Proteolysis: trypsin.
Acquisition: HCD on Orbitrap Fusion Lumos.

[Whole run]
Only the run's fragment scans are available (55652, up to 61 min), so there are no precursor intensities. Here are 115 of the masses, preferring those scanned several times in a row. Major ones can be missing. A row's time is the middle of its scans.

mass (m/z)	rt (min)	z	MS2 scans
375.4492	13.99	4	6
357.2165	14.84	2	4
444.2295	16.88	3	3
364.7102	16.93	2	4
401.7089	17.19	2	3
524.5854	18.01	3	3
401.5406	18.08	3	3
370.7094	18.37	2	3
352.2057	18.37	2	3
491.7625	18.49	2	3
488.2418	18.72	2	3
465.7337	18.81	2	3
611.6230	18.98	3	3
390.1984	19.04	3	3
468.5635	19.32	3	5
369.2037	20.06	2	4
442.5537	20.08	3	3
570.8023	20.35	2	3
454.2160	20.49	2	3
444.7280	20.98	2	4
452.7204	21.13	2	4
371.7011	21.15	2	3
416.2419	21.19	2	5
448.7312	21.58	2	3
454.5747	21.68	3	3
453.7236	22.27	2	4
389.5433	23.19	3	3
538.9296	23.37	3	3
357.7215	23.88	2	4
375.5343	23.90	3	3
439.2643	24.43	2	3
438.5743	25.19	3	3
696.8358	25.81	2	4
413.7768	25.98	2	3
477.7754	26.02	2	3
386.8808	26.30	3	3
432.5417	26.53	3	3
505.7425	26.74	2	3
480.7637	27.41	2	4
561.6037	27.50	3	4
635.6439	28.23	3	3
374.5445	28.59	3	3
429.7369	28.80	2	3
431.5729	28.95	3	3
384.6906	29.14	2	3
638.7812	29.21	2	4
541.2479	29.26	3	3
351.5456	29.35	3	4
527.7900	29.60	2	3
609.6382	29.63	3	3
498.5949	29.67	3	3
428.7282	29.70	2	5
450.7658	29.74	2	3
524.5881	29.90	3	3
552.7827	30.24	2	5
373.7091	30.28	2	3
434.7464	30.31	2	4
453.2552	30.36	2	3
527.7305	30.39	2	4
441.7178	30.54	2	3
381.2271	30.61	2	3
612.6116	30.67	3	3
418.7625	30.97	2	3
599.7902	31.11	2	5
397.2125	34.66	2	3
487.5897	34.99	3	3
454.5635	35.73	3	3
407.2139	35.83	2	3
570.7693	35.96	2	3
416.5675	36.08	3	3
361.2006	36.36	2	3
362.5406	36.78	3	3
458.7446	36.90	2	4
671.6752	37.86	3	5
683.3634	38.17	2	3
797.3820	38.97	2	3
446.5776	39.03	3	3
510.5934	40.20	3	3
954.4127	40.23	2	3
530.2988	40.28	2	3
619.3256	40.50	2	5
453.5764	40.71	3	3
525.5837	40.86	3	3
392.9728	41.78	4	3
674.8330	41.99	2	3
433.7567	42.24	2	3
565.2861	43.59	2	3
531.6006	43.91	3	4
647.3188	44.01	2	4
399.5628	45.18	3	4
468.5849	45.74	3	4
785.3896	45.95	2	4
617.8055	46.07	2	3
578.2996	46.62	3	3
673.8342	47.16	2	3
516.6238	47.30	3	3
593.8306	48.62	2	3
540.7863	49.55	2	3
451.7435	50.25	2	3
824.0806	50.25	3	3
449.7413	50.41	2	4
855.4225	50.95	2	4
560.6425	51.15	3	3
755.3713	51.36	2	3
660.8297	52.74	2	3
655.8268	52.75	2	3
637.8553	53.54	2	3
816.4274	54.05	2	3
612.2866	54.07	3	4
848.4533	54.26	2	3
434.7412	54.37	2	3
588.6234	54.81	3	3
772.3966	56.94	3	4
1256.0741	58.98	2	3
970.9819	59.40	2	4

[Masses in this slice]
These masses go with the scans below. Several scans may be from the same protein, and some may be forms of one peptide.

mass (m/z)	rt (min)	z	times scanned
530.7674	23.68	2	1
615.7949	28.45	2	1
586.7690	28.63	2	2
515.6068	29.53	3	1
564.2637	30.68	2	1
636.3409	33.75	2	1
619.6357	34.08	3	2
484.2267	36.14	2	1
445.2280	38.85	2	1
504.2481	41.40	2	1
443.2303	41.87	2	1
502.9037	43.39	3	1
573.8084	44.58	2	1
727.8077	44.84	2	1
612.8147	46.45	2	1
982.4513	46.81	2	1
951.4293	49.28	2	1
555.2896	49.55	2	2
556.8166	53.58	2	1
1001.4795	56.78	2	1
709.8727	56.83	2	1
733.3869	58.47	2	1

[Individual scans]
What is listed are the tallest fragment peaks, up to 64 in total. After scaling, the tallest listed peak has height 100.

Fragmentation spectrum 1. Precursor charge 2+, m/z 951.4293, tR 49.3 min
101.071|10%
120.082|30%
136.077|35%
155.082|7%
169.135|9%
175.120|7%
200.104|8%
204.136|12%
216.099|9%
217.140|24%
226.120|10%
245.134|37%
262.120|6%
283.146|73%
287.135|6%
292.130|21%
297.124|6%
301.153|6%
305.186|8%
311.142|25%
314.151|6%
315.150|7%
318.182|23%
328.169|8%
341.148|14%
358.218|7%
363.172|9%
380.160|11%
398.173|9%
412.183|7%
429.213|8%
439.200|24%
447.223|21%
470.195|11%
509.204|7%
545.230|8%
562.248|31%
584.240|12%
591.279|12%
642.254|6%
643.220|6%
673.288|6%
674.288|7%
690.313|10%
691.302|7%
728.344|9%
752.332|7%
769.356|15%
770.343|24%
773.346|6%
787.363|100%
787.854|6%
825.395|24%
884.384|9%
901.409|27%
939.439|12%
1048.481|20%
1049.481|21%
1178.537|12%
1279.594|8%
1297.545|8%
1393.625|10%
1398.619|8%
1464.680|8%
Assignment: FYQANTEFNPQDENGK, probability 99%
Peaks accounted for:
- y2 +GK, 204.136
- y3 +N, 318.182
- y4 +E, 447.223
- y5 +D, 562.248
- y6 +Q, 690.313
- y7 +P, 787.363
- y8 +N, 901.409
- y9 +F, 1048.481
- b2 +FY, 311.142
- b3 +Q, 439.200
- y3-NH3, 301.153
- y4-H2O, 429.213
- y5-NH3, 545.230
- y6-NH3, 673.288
- y7-H2O, 769.356
- y7-NH3, 770.343
- y8-NH3, 884.384
- y14-NH3²⁺, 787.854
- a2, 283.146
- int QA, 200.104
- int NT, 216.099
- int PQ, 226.120
- int FN, 262.120
- int ANT, 287.135
- int YQ, 292.130
- int PQD, 341.148
- int YQA, 363.172
- int PQDE, 470.195
- int PQDEN, 584.240
- imm. Q, 101.071
- imm. F, 120.082
- imm. Y, 136.077
- y9 isotope, 1049.481

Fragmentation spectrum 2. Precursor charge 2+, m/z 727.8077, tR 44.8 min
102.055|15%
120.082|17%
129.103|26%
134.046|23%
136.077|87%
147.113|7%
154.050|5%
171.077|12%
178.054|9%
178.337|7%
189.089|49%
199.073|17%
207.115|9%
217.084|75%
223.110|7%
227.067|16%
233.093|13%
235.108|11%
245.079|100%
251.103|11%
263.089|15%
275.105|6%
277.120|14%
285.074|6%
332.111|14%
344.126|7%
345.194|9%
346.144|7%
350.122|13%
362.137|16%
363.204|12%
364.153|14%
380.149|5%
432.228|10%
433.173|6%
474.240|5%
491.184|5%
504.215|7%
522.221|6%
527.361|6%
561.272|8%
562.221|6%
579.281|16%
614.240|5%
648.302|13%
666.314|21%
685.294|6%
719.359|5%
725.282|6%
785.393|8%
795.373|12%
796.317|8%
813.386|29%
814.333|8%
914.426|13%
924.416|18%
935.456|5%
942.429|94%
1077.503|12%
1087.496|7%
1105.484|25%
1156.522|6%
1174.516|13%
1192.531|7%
Assignment: KYASESFEYSED, probability 99%
Peaks accounted for:
- y1 +D, 134.046
- y2 +E, 263.089
- y3 +S, 350.122
- b3 +KYA, 363.204
- b5 +SE, 579.281
- b6 +S, 666.314
- b7 +F, 813.386
- b8 +E, 942.429
- b9 +Y, 1105.484
- b10 +S, 1192.531
- y2-H2O, 245.079
- y3-H2O, 332.111
- b3-H2O, 345.194
- b4-H2O, 432.228
- b5-H2O, 561.272
- b6-H2O, 648.302
- b7-H2O, 795.373
- b8-H2O, 924.416
- b10-H2O, 1174.516
- a7, 785.393
- a8, 914.426
- a9, 1077.503
- int SE-CO, 189.089
- int SE-H2O, 199.073
- int YA-CO, 207.115
- int SE, 217.084
- int YS-CO, 223.110
- int YS-H2O, 233.093
- int YA, 235.108
- int YS, 251.103
- int FE, 277.120
- int ESF-H2O, 346.144
- int EYS-H2O, 362.137
- int ESF, 364.153
- int EYS, 380.149
- imm. E, 102.055
- imm. F, 120.082
- imm. Y, 136.077

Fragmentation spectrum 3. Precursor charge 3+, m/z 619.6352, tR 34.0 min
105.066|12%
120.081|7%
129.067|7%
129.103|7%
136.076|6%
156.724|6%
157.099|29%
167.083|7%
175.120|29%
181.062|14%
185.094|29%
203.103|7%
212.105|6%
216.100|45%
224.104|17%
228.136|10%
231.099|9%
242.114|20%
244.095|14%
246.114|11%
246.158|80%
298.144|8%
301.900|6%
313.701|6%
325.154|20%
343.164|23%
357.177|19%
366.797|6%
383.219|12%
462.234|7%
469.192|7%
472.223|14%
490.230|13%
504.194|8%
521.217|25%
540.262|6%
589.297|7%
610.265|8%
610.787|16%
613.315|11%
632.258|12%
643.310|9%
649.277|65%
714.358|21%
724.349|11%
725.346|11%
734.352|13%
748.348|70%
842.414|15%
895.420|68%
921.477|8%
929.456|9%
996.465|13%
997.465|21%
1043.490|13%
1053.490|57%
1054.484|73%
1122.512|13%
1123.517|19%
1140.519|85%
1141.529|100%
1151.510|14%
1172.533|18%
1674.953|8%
Assignment: SQINEIENSQTTEHAR, probability 99%
Peaks accounted for:
- y1 +R, 175.120
- y2 +A, 246.158
- y3 +H, 383.219
- y5 +TE, 613.315
- y6 +T, 714.358
- y7 +Q, 842.414
- y8 +S, 929.456
- y9 +N, 1043.490
- y10 +E, 1172.533
- y11²⁺ +I, 643.310
- b2 +SQ, 216.100
- b9-H2O, 997.465
- int INE, 357.177

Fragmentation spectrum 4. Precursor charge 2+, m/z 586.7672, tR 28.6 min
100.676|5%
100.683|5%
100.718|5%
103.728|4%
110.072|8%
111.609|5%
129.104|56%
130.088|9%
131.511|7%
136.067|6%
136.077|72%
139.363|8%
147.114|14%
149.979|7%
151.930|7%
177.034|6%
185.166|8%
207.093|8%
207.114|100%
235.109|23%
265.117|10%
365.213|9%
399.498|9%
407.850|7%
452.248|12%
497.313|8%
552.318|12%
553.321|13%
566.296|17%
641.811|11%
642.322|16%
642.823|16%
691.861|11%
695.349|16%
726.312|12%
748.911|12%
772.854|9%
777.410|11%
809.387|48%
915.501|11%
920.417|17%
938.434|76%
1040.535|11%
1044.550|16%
Assignment: AYENENSAFK, probability 99%
Peaks accounted for:
- y1 +K, 147.114
- y3 +AF, 365.213
- y4 +S, 452.248
- y5 +N, 566.296
- y6 +E, 695.349
- y7 +N, 809.387
- y8 +E, 938.434
- b2 +AY, 235.109
- y1-H2O, 129.104
- y1-NH3, 130.088
- y8-H2O, 920.417
- a2, 207.114
- imm. Y, 136.077

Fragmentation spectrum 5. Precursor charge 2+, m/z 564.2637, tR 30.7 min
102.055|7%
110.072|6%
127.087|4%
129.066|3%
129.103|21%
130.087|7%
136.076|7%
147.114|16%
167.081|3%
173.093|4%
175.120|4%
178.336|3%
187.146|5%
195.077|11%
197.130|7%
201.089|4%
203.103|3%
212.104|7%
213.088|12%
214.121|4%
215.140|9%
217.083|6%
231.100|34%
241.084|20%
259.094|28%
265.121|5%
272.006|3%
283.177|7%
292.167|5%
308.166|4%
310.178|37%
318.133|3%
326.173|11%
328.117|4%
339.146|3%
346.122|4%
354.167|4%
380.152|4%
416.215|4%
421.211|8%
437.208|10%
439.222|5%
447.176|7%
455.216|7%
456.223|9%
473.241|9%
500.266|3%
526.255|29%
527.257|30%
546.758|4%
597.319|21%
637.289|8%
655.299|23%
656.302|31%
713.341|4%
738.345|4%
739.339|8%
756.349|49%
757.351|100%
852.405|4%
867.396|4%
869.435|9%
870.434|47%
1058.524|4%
Assignment: EEITESEYK, probability 99%
Peaks accounted for:
- y1 +K, 147.114
- y2 +Y, 310.178
- y3 +E, 439.222
- y4 +S, 526.255
- y5 +E, 655.299
- y6 +T, 756.349
- y7 +I, 869.435
- b2 +EE, 259.094
- y1-H2O, 129.103
- y1-NH3, 130.087
- y2-H2O, 292.167
- y3-H2O, 421.211
- y5-H2O, 637.289
- y7-NH3, 852.405
- b2-H2O, 241.084
- b3-H2O, 354.167
- b4-H2O, 455.216
- a1, 102.055
- a2, 231.100
- int TES, 318.133
- int TESE, 447.176
- imm. Y, 136.076

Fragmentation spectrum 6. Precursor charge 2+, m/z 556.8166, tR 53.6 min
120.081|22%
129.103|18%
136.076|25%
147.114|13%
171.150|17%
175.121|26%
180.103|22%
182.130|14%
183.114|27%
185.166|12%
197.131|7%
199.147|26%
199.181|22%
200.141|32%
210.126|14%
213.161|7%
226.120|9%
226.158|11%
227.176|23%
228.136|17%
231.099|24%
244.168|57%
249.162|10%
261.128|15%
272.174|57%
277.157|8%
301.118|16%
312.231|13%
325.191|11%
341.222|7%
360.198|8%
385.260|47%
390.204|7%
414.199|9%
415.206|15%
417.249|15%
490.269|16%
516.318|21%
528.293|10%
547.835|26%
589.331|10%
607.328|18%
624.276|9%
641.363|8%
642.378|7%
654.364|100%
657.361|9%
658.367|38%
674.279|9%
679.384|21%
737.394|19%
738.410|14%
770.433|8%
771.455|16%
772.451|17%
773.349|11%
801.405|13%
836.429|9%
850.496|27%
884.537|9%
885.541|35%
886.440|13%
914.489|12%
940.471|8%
Assignment: VVLM[Oxidation]PGDPLR, probability 98%
Peaks accounted for:
- y1 +R, 175.121
- y3 +PL, 385.260
- y6 +PGD, 654.364
- y7 +M[Oxidation], 801.405
- y8 +L, 914.489
- b2 +VV, 199.147
- b3 +L, 312.231
- a2, 171.150
- int VLM[Oxidation], 360.198
- int LM[Oxidation]PG, 415.206

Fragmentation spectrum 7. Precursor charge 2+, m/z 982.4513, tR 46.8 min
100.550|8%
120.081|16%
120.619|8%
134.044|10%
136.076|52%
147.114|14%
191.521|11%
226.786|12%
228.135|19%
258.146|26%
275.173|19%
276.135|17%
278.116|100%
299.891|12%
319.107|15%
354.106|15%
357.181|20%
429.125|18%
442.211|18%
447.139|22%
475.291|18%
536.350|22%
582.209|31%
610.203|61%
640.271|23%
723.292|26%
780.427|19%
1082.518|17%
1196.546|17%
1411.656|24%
Assignment: YNFQSQNYDNNTSIQK, probability 99%
Peaks accounted for:
- y1 +K, 147.114
- y2 +Q, 275.173
- y4 +SI, 475.291
- y9, 1082.518
- y12 +SQN, 1411.656
- b2 +YN, 278.116
- b5 +FQS, 640.271
- y2-NH3, 258.146
- int FQ, 276.135
- imm. F, 120.081
- imm. Y, 136.076

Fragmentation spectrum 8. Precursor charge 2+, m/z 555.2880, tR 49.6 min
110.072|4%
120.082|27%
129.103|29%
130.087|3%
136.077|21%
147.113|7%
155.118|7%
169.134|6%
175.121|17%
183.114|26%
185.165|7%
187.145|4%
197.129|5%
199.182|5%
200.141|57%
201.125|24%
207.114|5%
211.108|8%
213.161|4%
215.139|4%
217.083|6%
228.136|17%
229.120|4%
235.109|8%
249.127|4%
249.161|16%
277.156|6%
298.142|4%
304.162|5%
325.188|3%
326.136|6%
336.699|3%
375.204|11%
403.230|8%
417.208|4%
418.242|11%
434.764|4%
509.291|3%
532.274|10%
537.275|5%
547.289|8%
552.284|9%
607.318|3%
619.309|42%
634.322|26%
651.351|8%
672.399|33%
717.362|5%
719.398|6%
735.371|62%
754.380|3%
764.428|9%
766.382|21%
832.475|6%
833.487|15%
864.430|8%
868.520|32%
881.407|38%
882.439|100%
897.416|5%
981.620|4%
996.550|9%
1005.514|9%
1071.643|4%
Assignment: NLFTSESVGR, probability 99%
Peaks accounted for:
- y1 +R, 175.121
- y4 +SVG, 418.242
- y5 +E, 547.289
- y6 +S, 634.322
- y7 +T, 735.371
- y8 +F, 882.439
- b2 +NL, 228.136
- b3 +F, 375.204
- y7-H2O, 717.362
- y8-H2O, 864.430
- b2-NH3, 211.108
- a2, 200.141
- int SE, 217.083
- int FT, 249.127
- imm. F, 120.082

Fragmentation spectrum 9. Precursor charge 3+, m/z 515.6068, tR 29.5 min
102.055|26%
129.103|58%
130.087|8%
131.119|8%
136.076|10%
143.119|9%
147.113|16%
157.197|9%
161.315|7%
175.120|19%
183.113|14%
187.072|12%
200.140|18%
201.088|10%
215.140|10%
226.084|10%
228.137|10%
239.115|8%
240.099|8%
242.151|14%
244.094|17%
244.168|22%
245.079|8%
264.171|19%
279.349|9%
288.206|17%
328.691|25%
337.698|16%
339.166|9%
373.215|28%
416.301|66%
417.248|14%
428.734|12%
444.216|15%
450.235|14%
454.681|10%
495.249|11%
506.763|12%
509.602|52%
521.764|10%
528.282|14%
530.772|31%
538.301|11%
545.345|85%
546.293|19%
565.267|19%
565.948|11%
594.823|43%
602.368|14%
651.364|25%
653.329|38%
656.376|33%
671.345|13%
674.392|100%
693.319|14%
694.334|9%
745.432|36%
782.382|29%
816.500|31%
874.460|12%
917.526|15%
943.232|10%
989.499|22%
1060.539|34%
Assignment: ENLKADEAEELRK, probability 99%
Peaks accounted for:
- y1 +K, 147.113
- y3 +LR, 416.301
- y4 +E, 545.345
- y5 +E, 674.392
- y5²⁺, 337.698
- y6 +A, 745.432
- y6²⁺, 373.215
- y7 +E, 874.460
- y8 +D, 989.499
- y8²⁺, 495.249
- y9 +A, 1060.539
- y9²⁺, 530.772
- y10²⁺ +K, 594.823
- y11²⁺ +L, 651.364
- b2 +EN, 244.094
- b6, 671.345
- b10²⁺, 565.267
- y1-H2O, 129.103
- y1-NH3, 130.087
- y3-NH3²⁺, 200.140
- y4-H2O²⁺, 264.171
- y5-H2O, 656.376
- y5-H2O²⁺, 328.691
- y7-H2O²⁺, 428.734
- y9-H2O²⁺, 521.764
- b2-H2O, 226.084
- b3-H2O, 339.166
- b5-H2O, 538.301
- b6-H2O, 653.329
- b7-H2O, 782.382
- a1, 102.055
- precursor-H2O³⁺, 509.602
- int AD, 187.072
- int EA, 201.088
- int NL, 228.137
- int DE, 245.079
- int KADE, 444.216
- int EELR, 528.282

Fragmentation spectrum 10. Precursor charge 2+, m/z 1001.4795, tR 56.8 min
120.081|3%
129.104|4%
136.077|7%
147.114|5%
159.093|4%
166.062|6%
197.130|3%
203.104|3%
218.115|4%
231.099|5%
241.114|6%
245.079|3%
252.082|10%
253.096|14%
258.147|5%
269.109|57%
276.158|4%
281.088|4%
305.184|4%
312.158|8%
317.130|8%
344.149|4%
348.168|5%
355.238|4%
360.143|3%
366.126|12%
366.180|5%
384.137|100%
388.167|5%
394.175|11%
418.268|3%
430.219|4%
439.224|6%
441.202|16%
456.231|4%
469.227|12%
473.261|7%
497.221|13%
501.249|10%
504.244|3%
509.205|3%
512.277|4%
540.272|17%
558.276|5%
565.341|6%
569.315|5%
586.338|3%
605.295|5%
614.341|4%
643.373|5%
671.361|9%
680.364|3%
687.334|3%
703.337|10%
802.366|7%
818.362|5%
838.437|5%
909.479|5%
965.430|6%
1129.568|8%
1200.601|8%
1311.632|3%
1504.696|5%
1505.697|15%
Assignment: TEEAGWQAGYASADFLGTK, probability 90%
Peaks accounted for:
- y1 +K, 147.114
- y3 +GT, 305.184
- y4 +L, 418.268
- y5 +F, 565.341
- y6 +D, 680.364
- y8 +SA, 838.437
- y9 +A, 909.479
- y11 +GY, 1129.568
- y12 +A, 1200.601
- b2 +TE, 231.099
- b3 +E, 360.143
- y1-H2O, 129.104
- y13-NH3, 1311.632
- a2, 203.104
- imm. F, 120.081
- imm. Y, 136.077
- imm. W, 159.093

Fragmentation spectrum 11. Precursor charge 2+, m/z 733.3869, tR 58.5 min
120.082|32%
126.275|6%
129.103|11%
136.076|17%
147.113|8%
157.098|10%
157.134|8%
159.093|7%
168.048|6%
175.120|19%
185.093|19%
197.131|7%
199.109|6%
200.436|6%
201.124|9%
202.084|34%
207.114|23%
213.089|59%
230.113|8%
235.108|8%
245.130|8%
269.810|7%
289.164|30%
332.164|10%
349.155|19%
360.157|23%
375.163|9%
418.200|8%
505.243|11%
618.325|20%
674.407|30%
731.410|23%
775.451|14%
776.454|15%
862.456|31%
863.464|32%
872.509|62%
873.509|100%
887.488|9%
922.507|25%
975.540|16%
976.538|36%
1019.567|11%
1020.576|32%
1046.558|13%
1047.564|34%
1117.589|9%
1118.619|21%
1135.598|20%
Assignment: SNFAALMLITDNR, probability 99%
Peaks accounted for:
- y1 +R, 175.120
- y2 +N, 289.164
- y4 +TD, 505.243
- y5 +I, 618.325
- y6 +L, 731.410
- y7 +M, 862.456
- y8 +L, 975.540
- y9 +A, 1046.558
- y10 +A, 1117.589
- b2 +SN, 202.084
- b3 +F, 349.155
- imm. F, 120.082
- y7 isotope, 863.464

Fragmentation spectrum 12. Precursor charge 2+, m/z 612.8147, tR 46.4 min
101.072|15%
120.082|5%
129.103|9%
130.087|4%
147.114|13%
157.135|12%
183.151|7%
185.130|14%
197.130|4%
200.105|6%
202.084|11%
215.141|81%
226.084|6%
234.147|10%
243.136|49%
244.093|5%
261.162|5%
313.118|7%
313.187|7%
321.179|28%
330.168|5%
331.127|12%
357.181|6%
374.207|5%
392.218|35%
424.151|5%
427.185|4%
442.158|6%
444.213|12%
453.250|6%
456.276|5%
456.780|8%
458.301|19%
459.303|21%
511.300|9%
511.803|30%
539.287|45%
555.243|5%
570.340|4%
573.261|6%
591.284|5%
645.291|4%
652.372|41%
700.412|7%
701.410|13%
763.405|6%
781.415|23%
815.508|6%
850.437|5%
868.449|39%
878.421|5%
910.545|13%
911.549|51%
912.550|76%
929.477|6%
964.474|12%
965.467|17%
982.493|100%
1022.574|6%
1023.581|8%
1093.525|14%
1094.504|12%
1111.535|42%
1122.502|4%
Assignment: IENSELFASSK, probability 99%
Peaks accounted for:
- y1 +K, 147.114
- y2 +S, 234.147
- y3 +S, 321.179
- y4 +A, 392.218
- y5 +F, 539.287
- y6 +L, 652.372
- y7 +E, 781.415
- y8 +S, 868.449
- y9 +N, 982.493
- y10 +E, 1111.535
- b2 +IE, 243.136
- b3 +N, 357.181
- b4 +S, 444.213
- b5 +E, 573.261
- y1-H2O, 129.103
- y1-NH3, 130.087
- y4-H2O, 374.207
- y7-H2O, 763.405
- y8-H2O, 850.437
- y9-H2O, 964.474
- y9-NH3, 965.467
- y10-H2O, 1093.525
- y10-NH3, 1094.504
- b4-NH3, 427.185
- b5-H2O, 555.243
- a2, 215.141
- int NS, 202.084
- int EN-H2O, 226.084
- int EN, 244.093
- int LF, 261.162
- int ENS-H2O, 313.118
- int SEL, 330.168
- int ENS, 331.127
- imm. F, 120.082

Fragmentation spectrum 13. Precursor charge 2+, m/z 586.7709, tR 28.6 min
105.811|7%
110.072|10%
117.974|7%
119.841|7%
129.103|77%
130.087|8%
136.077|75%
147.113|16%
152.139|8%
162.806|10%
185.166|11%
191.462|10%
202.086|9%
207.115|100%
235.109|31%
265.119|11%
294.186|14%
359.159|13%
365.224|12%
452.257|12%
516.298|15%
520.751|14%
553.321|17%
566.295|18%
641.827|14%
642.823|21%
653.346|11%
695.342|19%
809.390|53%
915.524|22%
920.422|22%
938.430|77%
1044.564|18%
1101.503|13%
The same precursor as scan 4 and at about the same time. Recurring here: scan 4's b2, y1, y4, y5, y6, y7 and y8.
Assignment: AYENENSAFK, probability 99%
Peaks accounted for:
- y1 +K, 147.113
- y2 +F, 294.186
- y3 +A, 365.224
- y4 +S, 452.257
- y5 +N, 566.295
- y6 +E, 695.342
- y7 +N, 809.390
- y8 +E, 938.430
- y9 +Y, 1101.503
- b2 +AY, 235.109
- y1-H2O, 129.103
- y1-NH3, 130.087
- y8-H2O, 920.422
- a2, 207.115
- int NS, 202.086
- imm. Y, 136.077

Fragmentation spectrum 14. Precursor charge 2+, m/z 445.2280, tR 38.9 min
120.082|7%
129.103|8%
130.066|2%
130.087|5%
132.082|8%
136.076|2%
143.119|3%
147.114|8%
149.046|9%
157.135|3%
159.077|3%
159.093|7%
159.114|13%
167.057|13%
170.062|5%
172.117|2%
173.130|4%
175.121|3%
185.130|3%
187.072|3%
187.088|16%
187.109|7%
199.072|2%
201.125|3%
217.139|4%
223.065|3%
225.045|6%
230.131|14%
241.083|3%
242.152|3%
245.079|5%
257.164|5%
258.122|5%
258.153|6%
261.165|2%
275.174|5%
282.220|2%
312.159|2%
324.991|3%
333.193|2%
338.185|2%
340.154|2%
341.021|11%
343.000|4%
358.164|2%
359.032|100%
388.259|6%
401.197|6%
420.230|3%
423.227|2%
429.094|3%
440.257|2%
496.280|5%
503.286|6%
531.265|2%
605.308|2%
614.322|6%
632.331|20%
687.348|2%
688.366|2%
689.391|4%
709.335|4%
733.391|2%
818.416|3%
Assignment: AWEDIQK, probability 99%
Peaks accounted for:
- y1 +K, 147.114
- y2 +Q, 275.174
- y3 +I, 388.259
- y4 +D, 503.286
- y5 +E, 632.331
- y6 +W, 818.416
- y1-H2O, 129.103
- y1-NH3, 130.087
- y2-H2O, 257.164
- y5-H2O, 614.322
- y6-NH3²⁺, 401.197
- a2, 230.131
- int EDI-H2O, 340.154
- int EDI, 358.164
- imm. W, 159.093

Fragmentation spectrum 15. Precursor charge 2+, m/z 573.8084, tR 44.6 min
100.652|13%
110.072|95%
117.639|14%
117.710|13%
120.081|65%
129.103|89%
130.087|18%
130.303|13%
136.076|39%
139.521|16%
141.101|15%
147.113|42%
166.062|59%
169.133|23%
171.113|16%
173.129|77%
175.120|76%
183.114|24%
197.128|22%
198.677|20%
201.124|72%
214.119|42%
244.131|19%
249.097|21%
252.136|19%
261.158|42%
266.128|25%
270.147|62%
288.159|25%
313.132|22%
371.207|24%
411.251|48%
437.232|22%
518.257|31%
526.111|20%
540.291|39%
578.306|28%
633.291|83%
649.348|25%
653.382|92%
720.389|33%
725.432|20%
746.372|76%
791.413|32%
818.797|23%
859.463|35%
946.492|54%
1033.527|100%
Assignment: ISSLLDEQNK, probability 99%
Peaks accounted for:
- y1 +K, 147.113
- y2 +N, 261.158
- y4 +EQ, 518.257
- y5 +D, 633.291
- y6 +L, 746.372
- y7 +L, 859.463
- y8 +S, 946.492
- y9 +S, 1033.527
- b2 +IS, 201.124
- b3 +S, 288.159
- y1-H2O, 129.103
- y1-NH3, 130.087
- y2-NH3, 244.131
- y3-H2O, 371.207
- b2-H2O, 183.114
- b3-H2O, 270.147
- a2, 173.129

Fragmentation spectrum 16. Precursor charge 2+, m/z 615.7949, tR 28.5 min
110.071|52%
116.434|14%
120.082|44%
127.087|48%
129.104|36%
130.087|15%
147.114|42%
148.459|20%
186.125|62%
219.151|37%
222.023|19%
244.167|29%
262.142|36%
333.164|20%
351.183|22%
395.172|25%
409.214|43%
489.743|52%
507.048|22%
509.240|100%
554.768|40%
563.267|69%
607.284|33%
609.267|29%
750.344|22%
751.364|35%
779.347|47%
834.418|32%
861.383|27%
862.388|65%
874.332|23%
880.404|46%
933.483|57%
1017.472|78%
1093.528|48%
Assignment: NVHEQVDFDK, probability 99%
Peaks accounted for:
- y1 +K, 147.114
- y2 +D, 262.142
- y3 +F, 409.214
- y6 +QVD, 751.364
- y7 +E, 880.404
- y8 +H, 1017.472
- y8²⁺, 509.240
- b3 +NVH, 351.183
- y1-H2O, 129.104
- y1-NH3, 130.087
- y7-H2O, 862.388
- b3-H2O, 333.164
- a2, 186.125
- precursor-NH3²⁺, 607.284
- int HEQ, 395.172
- imm. H, 110.071
- imm. F, 120.082

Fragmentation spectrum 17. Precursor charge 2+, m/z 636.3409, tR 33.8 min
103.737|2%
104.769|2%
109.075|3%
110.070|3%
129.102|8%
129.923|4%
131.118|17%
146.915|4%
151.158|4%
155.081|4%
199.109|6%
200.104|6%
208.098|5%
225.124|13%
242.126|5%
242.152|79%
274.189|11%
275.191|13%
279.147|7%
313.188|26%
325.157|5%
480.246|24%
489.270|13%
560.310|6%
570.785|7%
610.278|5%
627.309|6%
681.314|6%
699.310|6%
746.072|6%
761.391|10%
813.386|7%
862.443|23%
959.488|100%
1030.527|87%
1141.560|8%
Assignment: IQAPTSNAGVADK, probability 99%
Peaks accounted for:
- y5, 489.270
- y6 +A, 560.310
- y8 +SN, 761.391
- y9 +T, 862.443
- y10 +P, 959.488
- y10²⁺, 480.246
- y11 +A, 1030.527
- b2 +IQ, 242.152
- b3 +A, 313.188
- y1-H2O, 129.102
- y12-NH3, 1141.560
- y12-H2O²⁺, 570.785
- b2-NH3, 225.124
- int PT, 199.109
- int QA, 200.104

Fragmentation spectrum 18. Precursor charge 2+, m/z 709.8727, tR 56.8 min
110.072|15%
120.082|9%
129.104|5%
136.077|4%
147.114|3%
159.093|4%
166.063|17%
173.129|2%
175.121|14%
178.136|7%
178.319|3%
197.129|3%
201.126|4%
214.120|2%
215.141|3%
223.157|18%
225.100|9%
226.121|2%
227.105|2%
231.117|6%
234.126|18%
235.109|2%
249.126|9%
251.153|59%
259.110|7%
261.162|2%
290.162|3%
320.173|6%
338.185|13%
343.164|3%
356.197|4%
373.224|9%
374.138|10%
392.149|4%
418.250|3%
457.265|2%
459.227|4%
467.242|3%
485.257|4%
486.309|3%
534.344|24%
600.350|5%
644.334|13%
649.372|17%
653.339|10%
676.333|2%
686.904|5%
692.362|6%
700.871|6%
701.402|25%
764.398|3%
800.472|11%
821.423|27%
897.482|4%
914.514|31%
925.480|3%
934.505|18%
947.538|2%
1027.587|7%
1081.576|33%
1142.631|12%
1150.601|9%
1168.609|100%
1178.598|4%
Assignment: EFDINVTNLPTR, probability 99%
Peaks accounted for:
- y1 +R, 175.121
- y3 +PT, 373.224
- y4 +L, 486.309
- y5 +N, 600.350
- y6 +T, 701.402
- y7 +V, 800.472
- y8 +N, 914.514
- y10 +DI, 1142.631
- b3 +EFD, 392.149
- y3-NH3, 356.197
- y8-NH3, 897.482
- b2-H2O, 259.110
- b3-H2O, 374.138
- a2, 249.126
- precursor-H2O²⁺, 700.871
- int DIN, 343.164
- imm. F, 120.082

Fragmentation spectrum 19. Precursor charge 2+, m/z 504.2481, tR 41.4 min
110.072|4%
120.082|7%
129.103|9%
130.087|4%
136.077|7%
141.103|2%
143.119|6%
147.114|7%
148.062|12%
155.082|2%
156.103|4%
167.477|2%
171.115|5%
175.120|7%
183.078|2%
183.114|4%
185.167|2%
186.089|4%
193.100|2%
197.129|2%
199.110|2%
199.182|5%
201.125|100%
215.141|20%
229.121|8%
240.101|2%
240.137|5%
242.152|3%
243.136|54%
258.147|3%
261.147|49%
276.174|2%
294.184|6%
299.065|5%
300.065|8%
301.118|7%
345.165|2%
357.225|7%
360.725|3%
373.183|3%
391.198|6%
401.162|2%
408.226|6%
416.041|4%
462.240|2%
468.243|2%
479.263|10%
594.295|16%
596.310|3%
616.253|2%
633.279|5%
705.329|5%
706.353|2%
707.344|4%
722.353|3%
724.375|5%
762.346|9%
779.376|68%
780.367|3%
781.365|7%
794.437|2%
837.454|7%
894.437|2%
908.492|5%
Assignment: DIGQDANFK, probability 99%
Peaks accounted for:
- y1 +K, 147.114
- y2 +F, 294.184
- y3 +N, 408.226
- y4 +A, 479.263
- y4²⁺, 240.137
- y5 +D, 594.295
- y6 +Q, 722.353
- y7 +G, 779.376
- b2 +DI, 229.121
- y1-H2O, 129.103
- y1-NH3, 130.087
- y2-H2O, 276.174
- y3-NH3, 391.198
- y4-NH3, 462.240
- y6-NH3, 705.329
- y7-NH3, 762.346
- a2, 201.125
- a3, 258.147
- int IG-CO, 143.119
- int IG, 171.115
- int GQ, 186.089
- int GQD, 301.118
- imm. F, 120.082

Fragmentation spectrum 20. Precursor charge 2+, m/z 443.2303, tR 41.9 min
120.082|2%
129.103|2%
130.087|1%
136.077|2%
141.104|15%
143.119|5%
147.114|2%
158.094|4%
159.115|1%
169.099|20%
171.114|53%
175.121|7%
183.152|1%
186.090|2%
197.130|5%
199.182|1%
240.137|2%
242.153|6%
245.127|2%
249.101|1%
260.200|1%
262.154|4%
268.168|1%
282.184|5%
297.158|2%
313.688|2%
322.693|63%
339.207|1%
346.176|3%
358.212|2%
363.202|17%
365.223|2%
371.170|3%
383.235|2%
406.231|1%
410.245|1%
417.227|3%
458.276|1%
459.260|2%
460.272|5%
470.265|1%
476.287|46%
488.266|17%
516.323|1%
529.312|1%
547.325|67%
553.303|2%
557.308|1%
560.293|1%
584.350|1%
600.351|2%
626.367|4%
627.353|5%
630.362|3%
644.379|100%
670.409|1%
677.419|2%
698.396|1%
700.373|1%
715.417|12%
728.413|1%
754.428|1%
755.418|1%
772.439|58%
Assignment: NAFFTSAK, probability 55%
Peaks accounted for:
- y1 +K, 147.114
- y4 +TSA, 406.231
- y5 +F, 553.303
- y6 +F, 700.373
- b2 +NA, 186.090
- y1-H2O, 129.103
- y1-NH3, 130.087
- a2, 158.094
- imm. F, 120.082
Likely co-fragmented peptide: LGAPALTSR (2+, m/z 443.27): b2 171.114, y1 175.121, b3 242.153, y2 262.154, b4 339.207, y3 363.202, b5 410.245, y4 476.287, y5 547.325, y6 644.379, y7 715.417, y8 772.439

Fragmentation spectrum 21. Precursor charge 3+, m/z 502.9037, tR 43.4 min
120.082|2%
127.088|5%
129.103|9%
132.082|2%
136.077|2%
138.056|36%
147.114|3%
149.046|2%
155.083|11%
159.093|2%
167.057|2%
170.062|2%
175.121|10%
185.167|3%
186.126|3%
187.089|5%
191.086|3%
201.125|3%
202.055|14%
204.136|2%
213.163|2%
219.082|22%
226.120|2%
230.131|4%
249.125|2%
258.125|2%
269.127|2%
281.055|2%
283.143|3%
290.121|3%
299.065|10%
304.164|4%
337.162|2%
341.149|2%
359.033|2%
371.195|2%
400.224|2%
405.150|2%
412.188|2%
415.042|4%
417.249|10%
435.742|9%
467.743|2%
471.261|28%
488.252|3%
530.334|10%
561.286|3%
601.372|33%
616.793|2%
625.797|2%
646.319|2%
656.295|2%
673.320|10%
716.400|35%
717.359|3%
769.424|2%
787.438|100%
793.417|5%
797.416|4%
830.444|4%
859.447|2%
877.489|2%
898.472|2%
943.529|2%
Assignment: AWEFDGKPEENGK, probability 90%
Peaks accounted for:
- y1 +K, 147.114
- y2 +G, 204.136
- y6, 673.320
- y6²⁺, 337.162
- b2 +AW, 258.125
- y1-H2O, 129.103
- y2-H2O, 186.126
- y6-NH3, 656.295
- a2, 230.131
- imm. F, 120.082
- imm. W, 159.093

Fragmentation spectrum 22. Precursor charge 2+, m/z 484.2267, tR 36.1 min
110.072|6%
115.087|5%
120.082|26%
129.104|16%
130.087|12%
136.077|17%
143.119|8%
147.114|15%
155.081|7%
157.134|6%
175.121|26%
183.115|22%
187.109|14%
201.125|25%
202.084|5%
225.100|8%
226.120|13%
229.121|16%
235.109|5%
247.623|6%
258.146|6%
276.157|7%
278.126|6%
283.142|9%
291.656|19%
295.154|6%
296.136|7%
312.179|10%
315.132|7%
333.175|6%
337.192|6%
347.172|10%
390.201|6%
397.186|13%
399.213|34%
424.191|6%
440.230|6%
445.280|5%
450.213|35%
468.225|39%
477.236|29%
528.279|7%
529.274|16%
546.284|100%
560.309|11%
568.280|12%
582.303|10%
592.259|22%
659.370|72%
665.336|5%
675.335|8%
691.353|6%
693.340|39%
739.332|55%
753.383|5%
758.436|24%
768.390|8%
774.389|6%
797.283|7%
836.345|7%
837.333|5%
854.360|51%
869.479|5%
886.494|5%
Assignment: LDFDSNEK, probability 99%
Peaks accounted for:
- y1 +K, 147.114
- y2 +E, 276.157
- y3 +N, 390.201
- y4 +S, 477.236
- y5 +D, 592.259
- y6 +F, 739.332
- y7 +D, 854.360
- b2 +LD, 229.121
- y1-H2O, 129.104
- y1-NH3, 130.087
- y2-H2O, 258.146
- y7-H2O, 836.345
- y7-NH3, 837.333
- a2, 201.125
- imm. F, 120.082

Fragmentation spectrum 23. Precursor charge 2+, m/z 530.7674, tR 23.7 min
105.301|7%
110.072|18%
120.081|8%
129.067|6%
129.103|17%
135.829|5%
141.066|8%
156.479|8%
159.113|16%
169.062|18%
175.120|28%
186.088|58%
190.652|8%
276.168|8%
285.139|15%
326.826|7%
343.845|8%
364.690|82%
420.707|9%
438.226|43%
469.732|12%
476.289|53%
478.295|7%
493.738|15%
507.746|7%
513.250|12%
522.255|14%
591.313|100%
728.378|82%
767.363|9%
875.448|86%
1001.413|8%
Assignment: GQFHDSLTR, probability 99%
Peaks accounted for:
- y1 +R, 175.120
- y2 +T, 276.168
- y4 +SL, 476.289
- y5 +D, 591.313
- y6 +H, 728.378
- y6²⁺, 364.690
- y7 +F, 875.448
- y7²⁺, 438.226
- b2 +GQ, 186.088
- y8-NH3²⁺, 493.738
- b2-NH3, 169.062
- precursor-NH3²⁺, 522.255
- int FH, 285.139
- imm. H, 110.072
- imm. F, 120.081

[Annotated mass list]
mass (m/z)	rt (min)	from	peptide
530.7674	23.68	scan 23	GQFHDSLTR
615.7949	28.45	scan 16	NVHEQVDFDK
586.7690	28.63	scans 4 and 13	AYENENSAFK
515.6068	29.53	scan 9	ENLKADEAEELRK
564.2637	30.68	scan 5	EEITESEYK
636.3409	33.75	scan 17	IQAPTSNAGVADK
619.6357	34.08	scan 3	SQINEIENSQTTEHAR
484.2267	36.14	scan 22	LDFDSNEK
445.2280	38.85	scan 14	AWEDIQK
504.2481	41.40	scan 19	DIGQDANFK
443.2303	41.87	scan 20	NAFFTSAK (uncertain)
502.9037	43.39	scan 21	AWEFDGKPEENGK
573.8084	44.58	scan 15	ISSLLDEQNK
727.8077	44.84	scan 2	KYASESFEYSED
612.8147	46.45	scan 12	IENSELFASSK
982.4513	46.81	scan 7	YNFQSQNYDNNTSIQK
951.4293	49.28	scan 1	FYQANTEFNPQDENGK
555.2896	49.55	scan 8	NLFTSESVGR
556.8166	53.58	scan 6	VVLM[Oxidation]PGDPLR
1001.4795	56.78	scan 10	TEEAGWQAGYASADFLGTK
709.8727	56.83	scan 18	EFDINVTNLPTR
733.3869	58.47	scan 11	SNFAALMLITDNR